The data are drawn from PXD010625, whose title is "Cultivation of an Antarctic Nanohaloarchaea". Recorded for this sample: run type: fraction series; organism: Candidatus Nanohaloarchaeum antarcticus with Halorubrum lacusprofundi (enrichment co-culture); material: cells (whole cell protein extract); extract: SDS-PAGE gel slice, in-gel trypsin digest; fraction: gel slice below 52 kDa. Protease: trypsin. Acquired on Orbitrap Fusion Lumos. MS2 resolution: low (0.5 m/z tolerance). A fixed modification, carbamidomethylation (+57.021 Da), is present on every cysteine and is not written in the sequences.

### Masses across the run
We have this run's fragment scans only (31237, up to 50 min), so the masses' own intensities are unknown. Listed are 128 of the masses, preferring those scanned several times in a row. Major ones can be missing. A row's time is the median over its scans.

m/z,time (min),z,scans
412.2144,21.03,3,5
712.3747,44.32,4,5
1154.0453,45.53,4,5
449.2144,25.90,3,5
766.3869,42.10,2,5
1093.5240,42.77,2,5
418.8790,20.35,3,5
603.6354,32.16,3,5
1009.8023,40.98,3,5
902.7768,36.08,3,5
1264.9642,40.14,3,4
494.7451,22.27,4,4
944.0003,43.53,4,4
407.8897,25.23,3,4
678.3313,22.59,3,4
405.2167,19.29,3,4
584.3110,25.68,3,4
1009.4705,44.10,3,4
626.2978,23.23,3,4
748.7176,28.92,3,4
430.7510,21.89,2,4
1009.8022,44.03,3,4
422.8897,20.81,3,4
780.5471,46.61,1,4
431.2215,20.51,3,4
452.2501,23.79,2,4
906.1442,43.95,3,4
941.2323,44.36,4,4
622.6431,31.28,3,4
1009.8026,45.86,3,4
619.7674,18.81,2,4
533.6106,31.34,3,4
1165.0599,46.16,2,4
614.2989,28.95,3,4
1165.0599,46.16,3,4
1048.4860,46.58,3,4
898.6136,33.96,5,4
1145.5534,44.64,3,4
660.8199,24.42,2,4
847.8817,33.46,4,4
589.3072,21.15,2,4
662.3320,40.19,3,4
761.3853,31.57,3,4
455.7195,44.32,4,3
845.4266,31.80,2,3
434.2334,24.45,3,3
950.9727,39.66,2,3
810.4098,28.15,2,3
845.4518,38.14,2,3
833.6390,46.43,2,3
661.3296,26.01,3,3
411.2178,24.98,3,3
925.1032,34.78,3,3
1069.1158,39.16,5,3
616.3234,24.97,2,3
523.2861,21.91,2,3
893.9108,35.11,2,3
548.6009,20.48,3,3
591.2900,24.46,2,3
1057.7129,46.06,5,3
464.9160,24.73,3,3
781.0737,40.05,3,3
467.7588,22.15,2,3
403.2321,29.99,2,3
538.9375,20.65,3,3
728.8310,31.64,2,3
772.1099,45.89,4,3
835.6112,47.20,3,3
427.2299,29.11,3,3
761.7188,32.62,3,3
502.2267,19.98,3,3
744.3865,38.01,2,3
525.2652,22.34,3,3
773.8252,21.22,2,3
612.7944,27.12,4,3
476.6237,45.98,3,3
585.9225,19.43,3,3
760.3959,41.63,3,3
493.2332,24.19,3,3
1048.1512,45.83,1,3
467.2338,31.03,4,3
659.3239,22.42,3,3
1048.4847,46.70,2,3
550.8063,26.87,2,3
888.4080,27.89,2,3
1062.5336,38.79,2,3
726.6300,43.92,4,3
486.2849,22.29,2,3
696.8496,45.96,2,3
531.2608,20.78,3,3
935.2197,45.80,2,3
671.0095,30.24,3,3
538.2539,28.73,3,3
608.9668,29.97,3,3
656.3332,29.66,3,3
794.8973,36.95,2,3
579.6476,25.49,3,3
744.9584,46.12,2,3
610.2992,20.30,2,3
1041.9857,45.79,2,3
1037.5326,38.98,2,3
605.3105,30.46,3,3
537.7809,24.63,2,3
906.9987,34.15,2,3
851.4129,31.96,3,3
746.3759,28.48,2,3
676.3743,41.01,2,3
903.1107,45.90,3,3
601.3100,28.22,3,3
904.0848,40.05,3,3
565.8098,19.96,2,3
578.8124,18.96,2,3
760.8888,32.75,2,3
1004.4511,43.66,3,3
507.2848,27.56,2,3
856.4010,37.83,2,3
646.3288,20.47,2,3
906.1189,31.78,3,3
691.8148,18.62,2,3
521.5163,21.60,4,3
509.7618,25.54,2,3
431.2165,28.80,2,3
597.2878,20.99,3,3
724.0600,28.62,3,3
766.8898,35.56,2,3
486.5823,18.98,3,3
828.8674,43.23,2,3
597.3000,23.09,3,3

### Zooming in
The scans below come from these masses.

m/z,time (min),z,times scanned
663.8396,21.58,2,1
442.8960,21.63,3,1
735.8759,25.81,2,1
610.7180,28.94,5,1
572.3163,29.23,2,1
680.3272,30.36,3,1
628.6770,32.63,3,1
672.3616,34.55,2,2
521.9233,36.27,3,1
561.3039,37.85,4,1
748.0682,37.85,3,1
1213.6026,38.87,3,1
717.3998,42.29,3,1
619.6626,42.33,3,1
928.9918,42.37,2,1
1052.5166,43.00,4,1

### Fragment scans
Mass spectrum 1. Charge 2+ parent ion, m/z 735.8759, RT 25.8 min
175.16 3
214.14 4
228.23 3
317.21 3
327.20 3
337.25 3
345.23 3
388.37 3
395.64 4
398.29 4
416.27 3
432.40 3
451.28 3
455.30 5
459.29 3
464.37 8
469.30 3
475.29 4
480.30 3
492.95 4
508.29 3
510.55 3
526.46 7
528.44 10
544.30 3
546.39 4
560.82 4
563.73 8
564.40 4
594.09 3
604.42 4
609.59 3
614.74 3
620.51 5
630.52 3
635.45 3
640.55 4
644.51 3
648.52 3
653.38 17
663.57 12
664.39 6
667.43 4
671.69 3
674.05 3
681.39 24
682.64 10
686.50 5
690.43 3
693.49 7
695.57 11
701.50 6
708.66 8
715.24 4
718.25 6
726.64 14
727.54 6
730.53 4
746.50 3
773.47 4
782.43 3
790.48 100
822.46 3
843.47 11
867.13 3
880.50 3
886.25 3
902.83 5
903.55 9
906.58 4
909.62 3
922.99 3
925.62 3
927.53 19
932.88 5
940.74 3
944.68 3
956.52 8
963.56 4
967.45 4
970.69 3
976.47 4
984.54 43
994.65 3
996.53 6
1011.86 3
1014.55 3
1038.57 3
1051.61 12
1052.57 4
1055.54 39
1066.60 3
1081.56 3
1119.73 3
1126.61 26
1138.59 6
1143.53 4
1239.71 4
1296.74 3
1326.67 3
Best candidate: GSSLAAGHPFAATGAR (confidence 99%)
Fragment ions: 175.16: y1, 475.29: y5, 546.39: y6, 693.49: y7, 790.48: y8, 927.53: y9, 984.54: y10, 1055.54: y11, 528.44: y11++, 1126.61: y12, 1239.71: y13, 1326.67: y14, 345.23: b4, 416.27: b5, 544.30: b7, 681.39: b8, 925.62: b10, 996.53: b11, 1296.74: b15, 228.23: y2-H2O, 773.47: y8-NH3, 1038.57: y11-NH3, 214.14: b3-H2O, 327.20: b4-H2O, 398.29: b5-H2O, 469.30: b6-H2O, 317.21: a4, 459.29: a6, 653.38: a8, 726.64: p-H2O++

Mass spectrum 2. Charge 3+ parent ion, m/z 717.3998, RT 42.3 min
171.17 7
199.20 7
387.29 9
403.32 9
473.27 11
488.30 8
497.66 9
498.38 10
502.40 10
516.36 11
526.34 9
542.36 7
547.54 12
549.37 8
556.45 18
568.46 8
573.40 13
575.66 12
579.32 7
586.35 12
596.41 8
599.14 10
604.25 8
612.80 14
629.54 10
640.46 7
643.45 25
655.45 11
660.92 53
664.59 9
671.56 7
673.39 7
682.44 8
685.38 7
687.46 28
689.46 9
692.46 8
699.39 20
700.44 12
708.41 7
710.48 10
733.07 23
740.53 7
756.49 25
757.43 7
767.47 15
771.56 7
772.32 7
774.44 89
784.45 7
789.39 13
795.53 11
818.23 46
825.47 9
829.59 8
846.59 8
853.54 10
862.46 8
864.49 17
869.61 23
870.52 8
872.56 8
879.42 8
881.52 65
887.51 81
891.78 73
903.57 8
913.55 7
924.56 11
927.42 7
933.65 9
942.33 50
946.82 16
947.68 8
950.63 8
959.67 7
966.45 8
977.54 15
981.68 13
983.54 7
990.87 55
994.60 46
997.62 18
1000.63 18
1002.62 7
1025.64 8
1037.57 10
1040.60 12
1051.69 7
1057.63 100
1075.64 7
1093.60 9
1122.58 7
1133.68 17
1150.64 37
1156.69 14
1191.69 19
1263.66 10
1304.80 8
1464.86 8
Best candidate: GIPTFGICLGHQLLGLAVGAR (confidence 99%)
Fragment ions: 473.27: y5, 586.35: y6, 643.45: y7, 756.49: y8, 869.61: y9, 997.62: y10, 1191.69: y12, 596.41: y12++, 1304.80: y13, 1464.86: y14, 733.07: y14++, 789.39: y15++, 818.23: y16++, 891.78: y17++, 942.33: y18++, 990.87: y19++, 660.92: y19+++, 171.17: b2, 516.36: b5, 573.40: b6, 924.56: b18++, 981.68: y19-H2O++, 1263.66: b12-H2O, 488.30: a5, 757.43: y8 iso1, 870.52: y9 iso1

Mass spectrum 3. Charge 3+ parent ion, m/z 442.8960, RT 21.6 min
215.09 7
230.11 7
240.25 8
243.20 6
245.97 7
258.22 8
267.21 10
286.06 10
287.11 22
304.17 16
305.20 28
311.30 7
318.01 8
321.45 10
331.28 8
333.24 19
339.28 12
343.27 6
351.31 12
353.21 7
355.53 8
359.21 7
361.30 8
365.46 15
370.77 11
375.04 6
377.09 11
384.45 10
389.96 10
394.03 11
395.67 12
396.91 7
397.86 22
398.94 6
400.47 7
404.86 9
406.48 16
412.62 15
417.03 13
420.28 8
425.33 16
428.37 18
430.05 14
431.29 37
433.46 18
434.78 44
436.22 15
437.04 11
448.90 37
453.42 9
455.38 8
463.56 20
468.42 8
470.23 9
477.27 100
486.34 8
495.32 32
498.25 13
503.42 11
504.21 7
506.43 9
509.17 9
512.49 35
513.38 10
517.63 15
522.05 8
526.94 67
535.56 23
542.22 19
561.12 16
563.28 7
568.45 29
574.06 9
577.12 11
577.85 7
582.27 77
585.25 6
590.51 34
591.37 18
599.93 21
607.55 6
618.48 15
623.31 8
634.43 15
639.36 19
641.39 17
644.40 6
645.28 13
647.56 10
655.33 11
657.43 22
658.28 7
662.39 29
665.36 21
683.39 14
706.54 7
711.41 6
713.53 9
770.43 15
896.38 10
Best candidate: FRPCTPHGVQK (confidence 99%)
Fragment ions: 431.29: y4, 568.45: y5, 665.36: y6, 333.24: y6++, 512.49: y9++, 590.51: y10++, 304.17: b2, 662.39: b5, 896.38: b7, 448.90: b7++, 477.27: b8++, 526.94: b9++, 258.22: y2-NH3

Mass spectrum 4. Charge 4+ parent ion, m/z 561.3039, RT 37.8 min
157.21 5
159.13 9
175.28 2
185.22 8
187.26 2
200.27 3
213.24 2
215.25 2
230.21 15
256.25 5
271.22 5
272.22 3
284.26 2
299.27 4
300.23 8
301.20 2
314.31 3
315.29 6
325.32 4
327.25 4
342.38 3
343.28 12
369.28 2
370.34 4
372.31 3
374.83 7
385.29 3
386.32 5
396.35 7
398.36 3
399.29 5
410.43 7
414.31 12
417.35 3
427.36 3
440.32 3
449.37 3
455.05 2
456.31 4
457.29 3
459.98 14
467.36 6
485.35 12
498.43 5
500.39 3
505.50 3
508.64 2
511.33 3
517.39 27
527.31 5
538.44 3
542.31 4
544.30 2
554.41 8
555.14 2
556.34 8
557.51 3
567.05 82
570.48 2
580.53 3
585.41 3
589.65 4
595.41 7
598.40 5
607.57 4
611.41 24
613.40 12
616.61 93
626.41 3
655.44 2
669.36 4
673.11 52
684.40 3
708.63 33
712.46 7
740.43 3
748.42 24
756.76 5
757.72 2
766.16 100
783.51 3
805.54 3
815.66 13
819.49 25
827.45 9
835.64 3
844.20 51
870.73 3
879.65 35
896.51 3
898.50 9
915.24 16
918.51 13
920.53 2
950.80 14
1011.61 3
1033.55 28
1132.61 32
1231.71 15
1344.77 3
Best candidate: SAALAAAGVDALVVDVAHGHLER (confidence 99%)
Fragment ions: 175.28: y1, 417.35: y3, 554.41: y4, 611.41: y5, 748.42: y6, 819.49: y7, 918.51: y8, 459.98: y8++, 1033.55: y9, 517.39: y9++, 1132.61: y10, 567.05: y10++, 1231.71: y11, 616.61: y11++, 1344.77: y12, 673.11: y12++, 708.63: y13++, 766.16: y14++, 815.66: y15++, 844.20: y16++, 879.65: y17++, 915.24: y18++, 950.80: y19++, 159.13: b2, 230.21: b3, 343.28: b4, 414.31: b5, 485.35: b6, 556.34: b7, 613.40: b8, 827.45: b10, 898.50: b11, 1011.61: b12, 157.21: y1-H2O, 399.29: y3-H2O, 467.36: b6-H2O, 595.41: b8-H2O, 557.51: b7 iso1

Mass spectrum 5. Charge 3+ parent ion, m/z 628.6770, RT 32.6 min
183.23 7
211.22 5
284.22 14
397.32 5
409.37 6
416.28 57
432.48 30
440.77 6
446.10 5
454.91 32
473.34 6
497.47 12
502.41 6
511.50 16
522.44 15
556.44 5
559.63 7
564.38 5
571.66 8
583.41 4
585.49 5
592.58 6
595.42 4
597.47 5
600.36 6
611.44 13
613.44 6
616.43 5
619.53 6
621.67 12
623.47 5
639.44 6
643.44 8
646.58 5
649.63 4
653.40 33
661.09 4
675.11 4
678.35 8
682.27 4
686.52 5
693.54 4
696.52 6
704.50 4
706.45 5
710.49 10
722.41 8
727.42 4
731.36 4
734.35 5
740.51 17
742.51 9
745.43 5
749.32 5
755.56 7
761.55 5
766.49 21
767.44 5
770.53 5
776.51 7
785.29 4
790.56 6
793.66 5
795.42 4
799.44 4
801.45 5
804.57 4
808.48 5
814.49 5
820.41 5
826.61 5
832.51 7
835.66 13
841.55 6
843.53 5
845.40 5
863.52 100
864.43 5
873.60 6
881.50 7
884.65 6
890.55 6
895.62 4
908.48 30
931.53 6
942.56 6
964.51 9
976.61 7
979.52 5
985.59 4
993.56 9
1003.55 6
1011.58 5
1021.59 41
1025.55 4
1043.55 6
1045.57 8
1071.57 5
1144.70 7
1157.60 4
Best candidate: KGQTHSTPAIPIMLAYR (confidence 99%)
Fragment ions: 409.37: y3, 522.44: y4, 653.40: y5, 766.49: y6, 863.52: y7, 432.48: y7++, 976.61: y8, 1144.70: y10, 639.44: b6, 740.51: b7, 908.48: b9, 454.91: b9++, 1021.59: b10, 511.50: b10++, 616.43: b12++, 397.32: b4-H2O, 722.41: b7-H2O, 611.44: a6, 993.56: a10, 767.44: y6 iso1, 864.43: y7 iso1

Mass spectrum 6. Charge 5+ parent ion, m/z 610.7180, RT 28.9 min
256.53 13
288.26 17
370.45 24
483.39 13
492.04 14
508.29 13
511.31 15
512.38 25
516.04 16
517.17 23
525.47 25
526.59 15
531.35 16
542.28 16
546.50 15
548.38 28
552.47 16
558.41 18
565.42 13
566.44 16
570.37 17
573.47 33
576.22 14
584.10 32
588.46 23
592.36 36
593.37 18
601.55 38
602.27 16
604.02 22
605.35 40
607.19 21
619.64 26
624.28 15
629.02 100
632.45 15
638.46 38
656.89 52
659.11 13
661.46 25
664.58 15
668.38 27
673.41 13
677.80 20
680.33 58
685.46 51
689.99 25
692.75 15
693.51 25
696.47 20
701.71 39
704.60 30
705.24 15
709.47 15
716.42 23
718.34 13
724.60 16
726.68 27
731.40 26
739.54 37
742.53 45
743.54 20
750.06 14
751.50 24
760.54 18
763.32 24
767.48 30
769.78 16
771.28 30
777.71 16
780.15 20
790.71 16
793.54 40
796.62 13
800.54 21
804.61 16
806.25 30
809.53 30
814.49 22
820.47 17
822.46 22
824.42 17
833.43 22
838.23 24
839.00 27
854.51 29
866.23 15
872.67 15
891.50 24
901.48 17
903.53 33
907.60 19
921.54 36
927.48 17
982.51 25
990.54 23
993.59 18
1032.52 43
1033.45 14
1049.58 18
Best candidate: MGHAGAIIAGGKGTADEKFAALQDAGVHTVR (confidence 99%)
Fragment ions: 512.38: y4, 668.38: y6, 739.54: y7, 854.51: y8, 982.51: y9, 584.10: y11++, 993.59: y19++, 638.46: b7, 751.50: b8, 822.46: b9, 705.24: b16++, 605.35: b19+++, 629.02: b20+++, 771.28: b24+++

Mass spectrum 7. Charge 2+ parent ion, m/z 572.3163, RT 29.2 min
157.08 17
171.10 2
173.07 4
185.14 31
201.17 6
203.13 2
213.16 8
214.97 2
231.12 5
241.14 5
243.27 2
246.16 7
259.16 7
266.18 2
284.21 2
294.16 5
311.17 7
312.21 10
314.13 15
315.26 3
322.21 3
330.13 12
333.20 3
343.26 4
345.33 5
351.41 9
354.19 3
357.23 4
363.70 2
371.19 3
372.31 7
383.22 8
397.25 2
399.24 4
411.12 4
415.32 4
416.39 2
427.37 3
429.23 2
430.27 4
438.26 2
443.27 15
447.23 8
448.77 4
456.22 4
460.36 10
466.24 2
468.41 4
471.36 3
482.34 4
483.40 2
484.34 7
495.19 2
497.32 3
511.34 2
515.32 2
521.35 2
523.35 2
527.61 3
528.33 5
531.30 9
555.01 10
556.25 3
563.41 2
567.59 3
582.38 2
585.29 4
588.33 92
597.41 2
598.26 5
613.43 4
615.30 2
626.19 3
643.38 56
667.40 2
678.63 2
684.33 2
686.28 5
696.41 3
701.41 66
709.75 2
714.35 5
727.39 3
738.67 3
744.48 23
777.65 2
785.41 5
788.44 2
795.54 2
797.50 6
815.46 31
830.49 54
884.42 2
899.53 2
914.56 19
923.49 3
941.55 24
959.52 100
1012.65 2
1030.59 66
Best candidate: LAEELGADVVK (confidence 99%)
Fragment ions: 246.16: y2, 345.33: y3, 460.36: y4, 531.30: y5, 588.33: y6, 701.41: y7, 351.41: y7++, 830.49: y8, 959.52: y9, 1030.59: y10, 185.14: b2, 314.13: b3, 443.27: b4, 613.43: b6, 684.33: b7, 941.55: y9-H2O, 157.08: a2, 415.32: a4, 528.33: a5

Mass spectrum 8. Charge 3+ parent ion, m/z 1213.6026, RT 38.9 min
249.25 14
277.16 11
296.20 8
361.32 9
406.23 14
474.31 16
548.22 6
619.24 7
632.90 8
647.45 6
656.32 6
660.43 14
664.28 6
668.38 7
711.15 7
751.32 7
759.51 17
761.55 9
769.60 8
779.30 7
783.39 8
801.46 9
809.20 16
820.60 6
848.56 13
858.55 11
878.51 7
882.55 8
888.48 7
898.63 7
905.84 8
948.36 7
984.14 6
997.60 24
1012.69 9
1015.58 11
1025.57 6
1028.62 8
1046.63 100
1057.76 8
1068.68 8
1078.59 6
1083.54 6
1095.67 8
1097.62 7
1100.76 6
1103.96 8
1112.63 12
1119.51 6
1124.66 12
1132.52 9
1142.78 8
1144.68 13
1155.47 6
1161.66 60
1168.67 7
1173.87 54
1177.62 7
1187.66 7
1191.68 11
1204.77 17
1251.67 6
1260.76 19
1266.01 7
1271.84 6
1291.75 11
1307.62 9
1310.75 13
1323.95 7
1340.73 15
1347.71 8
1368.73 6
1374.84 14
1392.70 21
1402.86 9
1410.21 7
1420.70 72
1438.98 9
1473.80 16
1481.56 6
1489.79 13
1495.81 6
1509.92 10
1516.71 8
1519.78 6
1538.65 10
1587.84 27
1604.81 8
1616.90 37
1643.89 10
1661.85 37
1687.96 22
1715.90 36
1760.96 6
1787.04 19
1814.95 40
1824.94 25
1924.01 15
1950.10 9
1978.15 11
Best candidate: LYEVDAELDRSEPVVVYGDDNVDPTSTWLTLK (confidence 90%)
Fragment ions: 361.32: y3, 474.31: y4, 660.43: y5, 761.55: y6, 848.56: y7, 1046.63: y9, 1161.66: y10, 1260.76: y11, 1374.84: y12, 1489.79: y13, 1604.81: y14, 1661.85: y15, 1824.94: y16, 1924.01: y17, 1410.21: y25++, 1078.59: y29+++, 277.16: b2, 406.23: b3, 1204.77: b10, 1291.75: b11, 1420.70: b12, 759.51: b13++, 1616.90: b14, 809.20: b14++, 1715.90: b15, 858.55: b15++, 1814.95: b16, 1978.15: b17, 1028.62: y9-H2O, 1144.68: y10-NH3, 1587.84: y14-NH3, 1643.89: y15-H2O, 1187.66: b10-NH3, 249.25: a2, 1392.70: a12

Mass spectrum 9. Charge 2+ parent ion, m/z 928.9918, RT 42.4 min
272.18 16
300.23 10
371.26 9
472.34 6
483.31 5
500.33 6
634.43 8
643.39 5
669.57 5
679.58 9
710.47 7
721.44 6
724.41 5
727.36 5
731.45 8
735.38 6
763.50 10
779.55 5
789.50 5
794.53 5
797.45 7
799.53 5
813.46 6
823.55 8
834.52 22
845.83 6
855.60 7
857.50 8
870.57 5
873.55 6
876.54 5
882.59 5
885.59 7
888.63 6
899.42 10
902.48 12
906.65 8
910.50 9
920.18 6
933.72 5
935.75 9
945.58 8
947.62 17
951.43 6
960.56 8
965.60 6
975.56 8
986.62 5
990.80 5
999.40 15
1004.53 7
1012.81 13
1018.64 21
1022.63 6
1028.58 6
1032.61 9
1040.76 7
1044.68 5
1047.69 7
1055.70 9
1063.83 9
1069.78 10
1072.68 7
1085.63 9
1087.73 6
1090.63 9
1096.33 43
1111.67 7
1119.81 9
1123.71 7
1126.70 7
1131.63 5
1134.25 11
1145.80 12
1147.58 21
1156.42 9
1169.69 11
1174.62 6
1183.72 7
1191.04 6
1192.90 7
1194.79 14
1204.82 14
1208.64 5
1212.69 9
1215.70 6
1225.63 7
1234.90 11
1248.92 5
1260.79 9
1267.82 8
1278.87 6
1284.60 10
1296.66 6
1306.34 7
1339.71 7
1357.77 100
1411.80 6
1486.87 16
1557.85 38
Best candidate: WIAEPLEALAESTASIR (confidence 99%)
Fragment ions: 634.43: y6, 763.50: y7, 834.52: y8, 947.62: y9, 1018.64: y10, 1147.58: y11, 1260.79: y12, 1357.77: y13, 679.58: y13++, 1486.87: y14, 1557.85: y15, 779.55: y15++, 300.23: b2, 371.26: b3, 500.33: b4, 710.47: b6, 910.50: b8, 1411.80: b13, 1339.71: y13-H2O, 272.18: a2, 472.34: a4, 882.59: a8, 920.18: p-H2O++

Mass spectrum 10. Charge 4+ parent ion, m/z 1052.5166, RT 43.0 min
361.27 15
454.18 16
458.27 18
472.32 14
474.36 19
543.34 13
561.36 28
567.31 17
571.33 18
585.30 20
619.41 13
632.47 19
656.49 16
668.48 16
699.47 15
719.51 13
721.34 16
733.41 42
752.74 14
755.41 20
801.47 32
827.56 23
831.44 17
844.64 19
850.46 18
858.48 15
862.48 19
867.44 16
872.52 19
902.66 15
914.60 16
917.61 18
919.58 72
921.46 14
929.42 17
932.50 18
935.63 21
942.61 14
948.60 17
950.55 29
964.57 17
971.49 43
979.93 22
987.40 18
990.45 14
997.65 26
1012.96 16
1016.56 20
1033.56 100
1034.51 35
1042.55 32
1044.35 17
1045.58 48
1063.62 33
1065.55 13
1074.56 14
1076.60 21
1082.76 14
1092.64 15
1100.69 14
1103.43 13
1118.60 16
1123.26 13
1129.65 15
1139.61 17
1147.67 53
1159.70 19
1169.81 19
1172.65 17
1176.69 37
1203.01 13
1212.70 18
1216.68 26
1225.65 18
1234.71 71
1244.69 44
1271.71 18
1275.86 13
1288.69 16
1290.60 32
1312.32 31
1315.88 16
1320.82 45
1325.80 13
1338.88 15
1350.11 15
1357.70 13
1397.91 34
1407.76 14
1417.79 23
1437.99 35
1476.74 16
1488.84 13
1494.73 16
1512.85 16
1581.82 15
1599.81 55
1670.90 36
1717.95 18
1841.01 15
Best candidate: VTEQIYDTLINFEPGESTLTDGLASDYSLDGETASLTLK (confidence 99%)
Fragment ions: 361.27: y3, 474.36: y4, 561.36: y5, 632.47: y6, 733.41: y7, 862.48: y8, 919.58: y9, 1147.67: y11, 1234.71: y12, 1397.91: y13, 699.47: y13++, 1512.85: y14, 1599.81: y15, 1670.90: y16, 1841.01: y18, 458.27: b4, 571.33: b5, 950.55: b8, 1063.62: b9, 1176.69: b10, 1290.60: b11, 1212.70: b22++, 1016.56: y10-H2O, 1129.65: y11-H2O, 1216.68: y12-H2O, 1581.82: y15-H2O, 1312.32: y26-H2O++, 831.44: b7-H2O, 932.50: b8-H2O, 1045.58: b9-H2O, 543.34: a5 or y5-H2O

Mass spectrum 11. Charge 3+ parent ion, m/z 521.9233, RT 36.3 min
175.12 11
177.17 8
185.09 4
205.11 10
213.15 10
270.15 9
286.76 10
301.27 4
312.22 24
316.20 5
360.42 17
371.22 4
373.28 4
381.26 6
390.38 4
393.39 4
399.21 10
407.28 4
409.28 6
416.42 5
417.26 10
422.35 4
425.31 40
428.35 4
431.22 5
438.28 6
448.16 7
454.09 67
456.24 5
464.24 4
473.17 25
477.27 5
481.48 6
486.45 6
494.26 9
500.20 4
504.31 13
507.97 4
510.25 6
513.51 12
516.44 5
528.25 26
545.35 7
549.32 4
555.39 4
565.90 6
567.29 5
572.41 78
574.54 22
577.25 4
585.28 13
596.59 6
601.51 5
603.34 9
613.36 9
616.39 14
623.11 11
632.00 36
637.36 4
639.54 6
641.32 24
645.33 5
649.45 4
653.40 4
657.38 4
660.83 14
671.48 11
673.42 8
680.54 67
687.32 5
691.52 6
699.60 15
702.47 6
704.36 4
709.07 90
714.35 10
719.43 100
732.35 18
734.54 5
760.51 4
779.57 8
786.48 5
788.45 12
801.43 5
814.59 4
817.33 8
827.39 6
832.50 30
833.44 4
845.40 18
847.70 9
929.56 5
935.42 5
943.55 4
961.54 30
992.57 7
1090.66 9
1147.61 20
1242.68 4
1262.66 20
Best candidate: FGPDGEEIFFLHR (confidence 99%)
Fragment ions: 175.12: y1, 312.22: y2, 425.31: y3, 213.15: y3++, 572.41: y4, 286.76: y4++, 719.43: y5, 360.42: y5++, 832.50: y6, 961.54: y7, 481.48: y7++, 1090.66: y8, 1147.61: y9, 574.54: y9++, 1262.66: y10, 632.00: y10++, 680.54: y11++, 454.09: y11+++, 709.07: y12++, 205.11: b2, 417.26: b4, 603.34: b6, 732.35: b7, 845.40: b8, 992.57: b9, 407.28: y3-H2O, 943.55: y7-H2O, 671.48: y11-H2O++, 399.21: b4-H2O, 456.24: b5-H2O, 585.28: b6-H2O, 714.35: b7-H2O, 827.39: b8-H2O, 177.17: a2, 833.44: y6 iso1

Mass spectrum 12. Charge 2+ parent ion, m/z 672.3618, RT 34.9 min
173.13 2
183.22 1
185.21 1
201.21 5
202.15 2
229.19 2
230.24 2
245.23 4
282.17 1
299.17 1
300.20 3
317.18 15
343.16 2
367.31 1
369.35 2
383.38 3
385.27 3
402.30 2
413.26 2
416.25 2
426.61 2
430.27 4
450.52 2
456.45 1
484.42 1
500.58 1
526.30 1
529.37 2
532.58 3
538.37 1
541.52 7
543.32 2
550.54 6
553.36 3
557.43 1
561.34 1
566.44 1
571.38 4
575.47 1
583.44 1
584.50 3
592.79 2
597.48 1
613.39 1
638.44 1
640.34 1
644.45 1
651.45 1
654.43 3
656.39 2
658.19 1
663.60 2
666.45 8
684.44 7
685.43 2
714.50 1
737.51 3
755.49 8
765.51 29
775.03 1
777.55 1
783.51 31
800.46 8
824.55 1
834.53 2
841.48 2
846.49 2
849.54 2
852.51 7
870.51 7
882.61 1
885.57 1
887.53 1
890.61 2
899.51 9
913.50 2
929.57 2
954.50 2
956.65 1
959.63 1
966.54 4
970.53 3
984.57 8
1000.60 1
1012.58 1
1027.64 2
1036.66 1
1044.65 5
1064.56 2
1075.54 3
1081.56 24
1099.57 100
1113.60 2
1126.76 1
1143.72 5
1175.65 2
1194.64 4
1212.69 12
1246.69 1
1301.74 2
Best candidate: EAVDRLVSNDLL (confidence 99%)
Fragment ions: 245.23: y2, 1044.65: y9, 1143.72: y10, 201.21: b2, 300.20: b3, 571.38: b5, 684.44: b6, 783.51: b7, 870.51: b8, 984.57: b9, 1099.57: b10, 1212.69: b11, 1027.64: y9-NH3, 553.36: b5-H2O, 666.45: b6-H2O, 765.51: b7-H2O, 852.51: b8-H2O, 966.54: b9-H2O, 1081.56: b10-H2O, 1194.64: b11-H2O, 656.39: a6, 755.49: y7-H2O or a7, 663.60: p-H2O++, 685.43: b6 iso1

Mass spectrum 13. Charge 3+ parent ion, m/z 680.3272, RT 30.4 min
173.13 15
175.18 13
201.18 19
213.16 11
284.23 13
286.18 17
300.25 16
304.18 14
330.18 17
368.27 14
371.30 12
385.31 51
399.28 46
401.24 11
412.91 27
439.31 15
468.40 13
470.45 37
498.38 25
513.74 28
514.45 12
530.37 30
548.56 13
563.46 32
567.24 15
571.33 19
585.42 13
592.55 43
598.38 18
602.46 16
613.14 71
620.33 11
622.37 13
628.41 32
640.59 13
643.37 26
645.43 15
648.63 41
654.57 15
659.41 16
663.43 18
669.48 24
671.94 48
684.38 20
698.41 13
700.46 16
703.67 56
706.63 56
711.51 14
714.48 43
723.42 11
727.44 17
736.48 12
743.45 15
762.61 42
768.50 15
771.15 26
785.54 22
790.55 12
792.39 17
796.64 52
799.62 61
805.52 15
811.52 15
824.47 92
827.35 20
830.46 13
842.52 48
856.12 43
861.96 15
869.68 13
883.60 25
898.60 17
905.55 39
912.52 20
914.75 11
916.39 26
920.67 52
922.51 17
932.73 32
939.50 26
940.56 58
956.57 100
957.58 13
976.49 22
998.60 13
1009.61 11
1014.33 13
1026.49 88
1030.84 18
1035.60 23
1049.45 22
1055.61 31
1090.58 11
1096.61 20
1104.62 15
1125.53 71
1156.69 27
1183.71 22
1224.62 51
Best candidate: ETADVDAIVVSDPVGHGSDR (confidence 99%)
Fragment ions: 175.18: y1, 571.33: y5, 628.41: y6, 727.44: y7, 824.47: y8, 412.91: y8++, 939.50: y9, 1026.49: y10, 513.74: y10++, 1125.53: y11, 563.46: y11++, 1224.62: y12, 613.14: y12++, 669.48: y13++, 762.61: y15++, 869.68: y17++, 706.63: b14++, 932.73: b19++, 213.16: b2-H2O, 284.23: b3-H2O, 684.38: b7-H2O, 470.45: y14+++ or y9++

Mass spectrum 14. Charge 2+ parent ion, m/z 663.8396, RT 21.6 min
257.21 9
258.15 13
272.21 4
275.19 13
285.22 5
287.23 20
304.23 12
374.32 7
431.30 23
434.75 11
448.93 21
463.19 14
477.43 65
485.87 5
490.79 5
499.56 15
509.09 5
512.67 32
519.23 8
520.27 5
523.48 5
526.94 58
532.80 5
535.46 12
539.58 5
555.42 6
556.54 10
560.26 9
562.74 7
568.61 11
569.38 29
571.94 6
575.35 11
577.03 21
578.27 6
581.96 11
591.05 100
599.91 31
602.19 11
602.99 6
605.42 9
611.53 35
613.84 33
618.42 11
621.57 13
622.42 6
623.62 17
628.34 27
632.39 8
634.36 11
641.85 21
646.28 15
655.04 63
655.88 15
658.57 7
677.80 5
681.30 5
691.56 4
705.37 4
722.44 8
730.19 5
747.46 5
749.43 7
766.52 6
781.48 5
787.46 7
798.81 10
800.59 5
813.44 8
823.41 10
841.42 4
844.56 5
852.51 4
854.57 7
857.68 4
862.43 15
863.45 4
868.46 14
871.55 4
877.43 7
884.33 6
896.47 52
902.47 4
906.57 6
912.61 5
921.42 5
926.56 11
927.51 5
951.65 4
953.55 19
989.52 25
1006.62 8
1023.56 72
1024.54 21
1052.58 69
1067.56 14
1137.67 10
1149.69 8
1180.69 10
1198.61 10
The same neutral mass as scan 3, in a different charge state and at about the same time. Recurring here: scan 3's b2, b7, b7++, b8++, b9++, y4 and y9++.
Best candidate: FRPCTPHGVQK (confidence 99%)
Fragment ions: 275.19: y2, 374.32: y3, 431.30: y4, 766.52: y7, 926.56: y8, 1023.56: y9, 512.67: y9++, 304.23: b2, 896.47: b7, 448.93: b7++, 953.55: b8, 477.43: b8++, 1052.58: b9, 526.94: b9++, 1180.69: b10, 257.21: y2-H2O, 258.15: y2-NH3, 749.43: y7-NH3, 1006.62: y9-NH3, 287.23: b2-NH3, 634.36: a5, 868.46: a7, 655.04: p-H2O++, 927.51: y8 iso1, 1024.54: y9 iso1

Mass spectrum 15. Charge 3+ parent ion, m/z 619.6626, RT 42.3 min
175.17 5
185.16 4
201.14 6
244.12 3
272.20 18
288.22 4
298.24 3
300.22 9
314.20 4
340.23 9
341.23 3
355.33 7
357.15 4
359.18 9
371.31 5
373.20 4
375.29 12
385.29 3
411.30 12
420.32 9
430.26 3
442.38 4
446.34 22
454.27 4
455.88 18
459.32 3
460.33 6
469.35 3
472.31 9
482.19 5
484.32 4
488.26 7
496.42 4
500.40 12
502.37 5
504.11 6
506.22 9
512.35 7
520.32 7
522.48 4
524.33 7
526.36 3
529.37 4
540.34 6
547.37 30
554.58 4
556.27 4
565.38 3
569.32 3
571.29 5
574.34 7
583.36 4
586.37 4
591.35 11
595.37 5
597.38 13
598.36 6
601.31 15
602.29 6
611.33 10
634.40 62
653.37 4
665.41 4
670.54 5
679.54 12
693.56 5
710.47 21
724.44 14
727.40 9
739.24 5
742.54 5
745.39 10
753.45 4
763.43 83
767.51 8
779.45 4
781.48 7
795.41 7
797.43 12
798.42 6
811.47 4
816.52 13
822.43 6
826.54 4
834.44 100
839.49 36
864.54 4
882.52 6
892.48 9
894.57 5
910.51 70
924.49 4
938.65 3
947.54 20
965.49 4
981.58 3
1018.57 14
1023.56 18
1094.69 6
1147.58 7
The same neutral mass as scan 9, at another charge and at about the same time. Shared peaks include that scan's y6, y7, y8, y9, y10, y11, y13++ and y15++.
Best candidate: WIAEPLEALAESTASIR (confidence 99%)
Fragment ions: 175.17: y1, 288.22: y2, 375.29: y3, 446.34: y4, 547.37: y5, 634.40: y6, 763.43: y7, 834.44: y8, 947.54: y9, 1018.57: y10, 1147.58: y11, 574.34: y11++, 679.54: y13++, 779.45: y15++, 300.22: b2, 371.31: b3, 500.40: b4, 597.38: b5, 710.47: b6, 839.49: b7, 420.32: b7++, 910.51: b8, 455.88: b8++, 1023.56: b9, 512.35: b9++, 1094.69: b10, 529.37: y5-H2O, 745.39: y7-H2O, 892.48: b8-H2O, 272.20: a2, 472.31: a4, 598.36: b5 iso1

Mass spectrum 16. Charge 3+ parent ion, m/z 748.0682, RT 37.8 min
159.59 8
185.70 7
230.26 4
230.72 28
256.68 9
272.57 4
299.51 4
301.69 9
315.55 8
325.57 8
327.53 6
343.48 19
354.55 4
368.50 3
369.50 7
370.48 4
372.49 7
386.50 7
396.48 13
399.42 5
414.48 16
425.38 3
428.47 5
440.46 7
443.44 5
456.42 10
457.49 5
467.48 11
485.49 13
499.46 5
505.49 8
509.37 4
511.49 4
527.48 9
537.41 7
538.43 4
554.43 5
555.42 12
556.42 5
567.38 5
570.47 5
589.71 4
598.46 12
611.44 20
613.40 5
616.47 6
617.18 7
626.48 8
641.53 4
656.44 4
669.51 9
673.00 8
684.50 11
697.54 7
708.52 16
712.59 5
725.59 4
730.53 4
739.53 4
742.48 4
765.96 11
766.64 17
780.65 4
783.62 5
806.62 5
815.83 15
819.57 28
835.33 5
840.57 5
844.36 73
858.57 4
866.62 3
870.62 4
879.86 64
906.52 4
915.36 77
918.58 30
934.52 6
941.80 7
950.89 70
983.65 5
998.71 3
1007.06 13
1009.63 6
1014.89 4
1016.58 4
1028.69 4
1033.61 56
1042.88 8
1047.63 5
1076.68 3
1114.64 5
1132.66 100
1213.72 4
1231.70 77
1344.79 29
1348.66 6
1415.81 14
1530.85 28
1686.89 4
Same neutral mass as scan 4, in a different charge state and at about the same time. Shared peaks include scan 4's y12++, y13++, y14++, y15++, y16++, y17++, y18++ and y19++.
Best candidate: SAALAAAGVDALVVDVAHGHLER (confidence 99%)
Fragment ions: 554.43: y4, 611.44: y5, 819.57: y7, 918.58: y8, 1033.61: y9, 1132.66: y10, 1231.70: y11, 616.47: y11++, 1344.79: y12, 673.00: y12++, 1415.81: y13, 708.52: y13++, 1530.85: y14, 765.96: y14++, 815.83: y15++, 1686.89: y16, 844.36: y16++, 879.86: y17++, 915.36: y18++, 950.89: y19++, 1007.06: y20++, 1042.88: y21++, 230.26: b3, 343.48: b4, 485.49: b6, 613.40: b8, 399.42: y3-H2O, 537.41: y4-NH3, 730.53: y6-H2O, 1016.58: y9-NH3, 1114.64: y10-H2O, 1213.72: y11-H2O, 684.50: a9, 414.48: b10++ or b5

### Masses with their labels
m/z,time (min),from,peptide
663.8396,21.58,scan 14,FRPCTPHGVQK
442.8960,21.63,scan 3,FRPCTPHGVQK
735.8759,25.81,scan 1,GSSLAAGHPFAATGAR
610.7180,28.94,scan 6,MGHAGAIIAGGKGTADEKFAALQDAGVHTVR
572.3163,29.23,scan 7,LAEELGADVVK
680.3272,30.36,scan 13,ETADVDAIVVSDPVGHGSDR
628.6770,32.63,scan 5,KGQTHSTPAIPIMLAYR
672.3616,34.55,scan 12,EAVDRLVSNDLL
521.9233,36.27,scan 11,FGPDGEEIFFLHR
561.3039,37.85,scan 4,SAALAAAGVDALVVDVAHGHLER
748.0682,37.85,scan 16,SAALAAAGVDALVVDVAHGHLER
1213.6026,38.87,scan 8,LYEVDAELDRSEPVVVYGDDNVDPTSTWLTLK
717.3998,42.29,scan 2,GIPTFGICLGHQLLGLAVGAR
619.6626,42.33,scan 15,WIAEPLEALAESTASIR
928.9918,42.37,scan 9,WIAEPLEALAESTASIR
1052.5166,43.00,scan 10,VTEQIYDTLINFEPGESTLTDGLASDYSLDGETASLTLK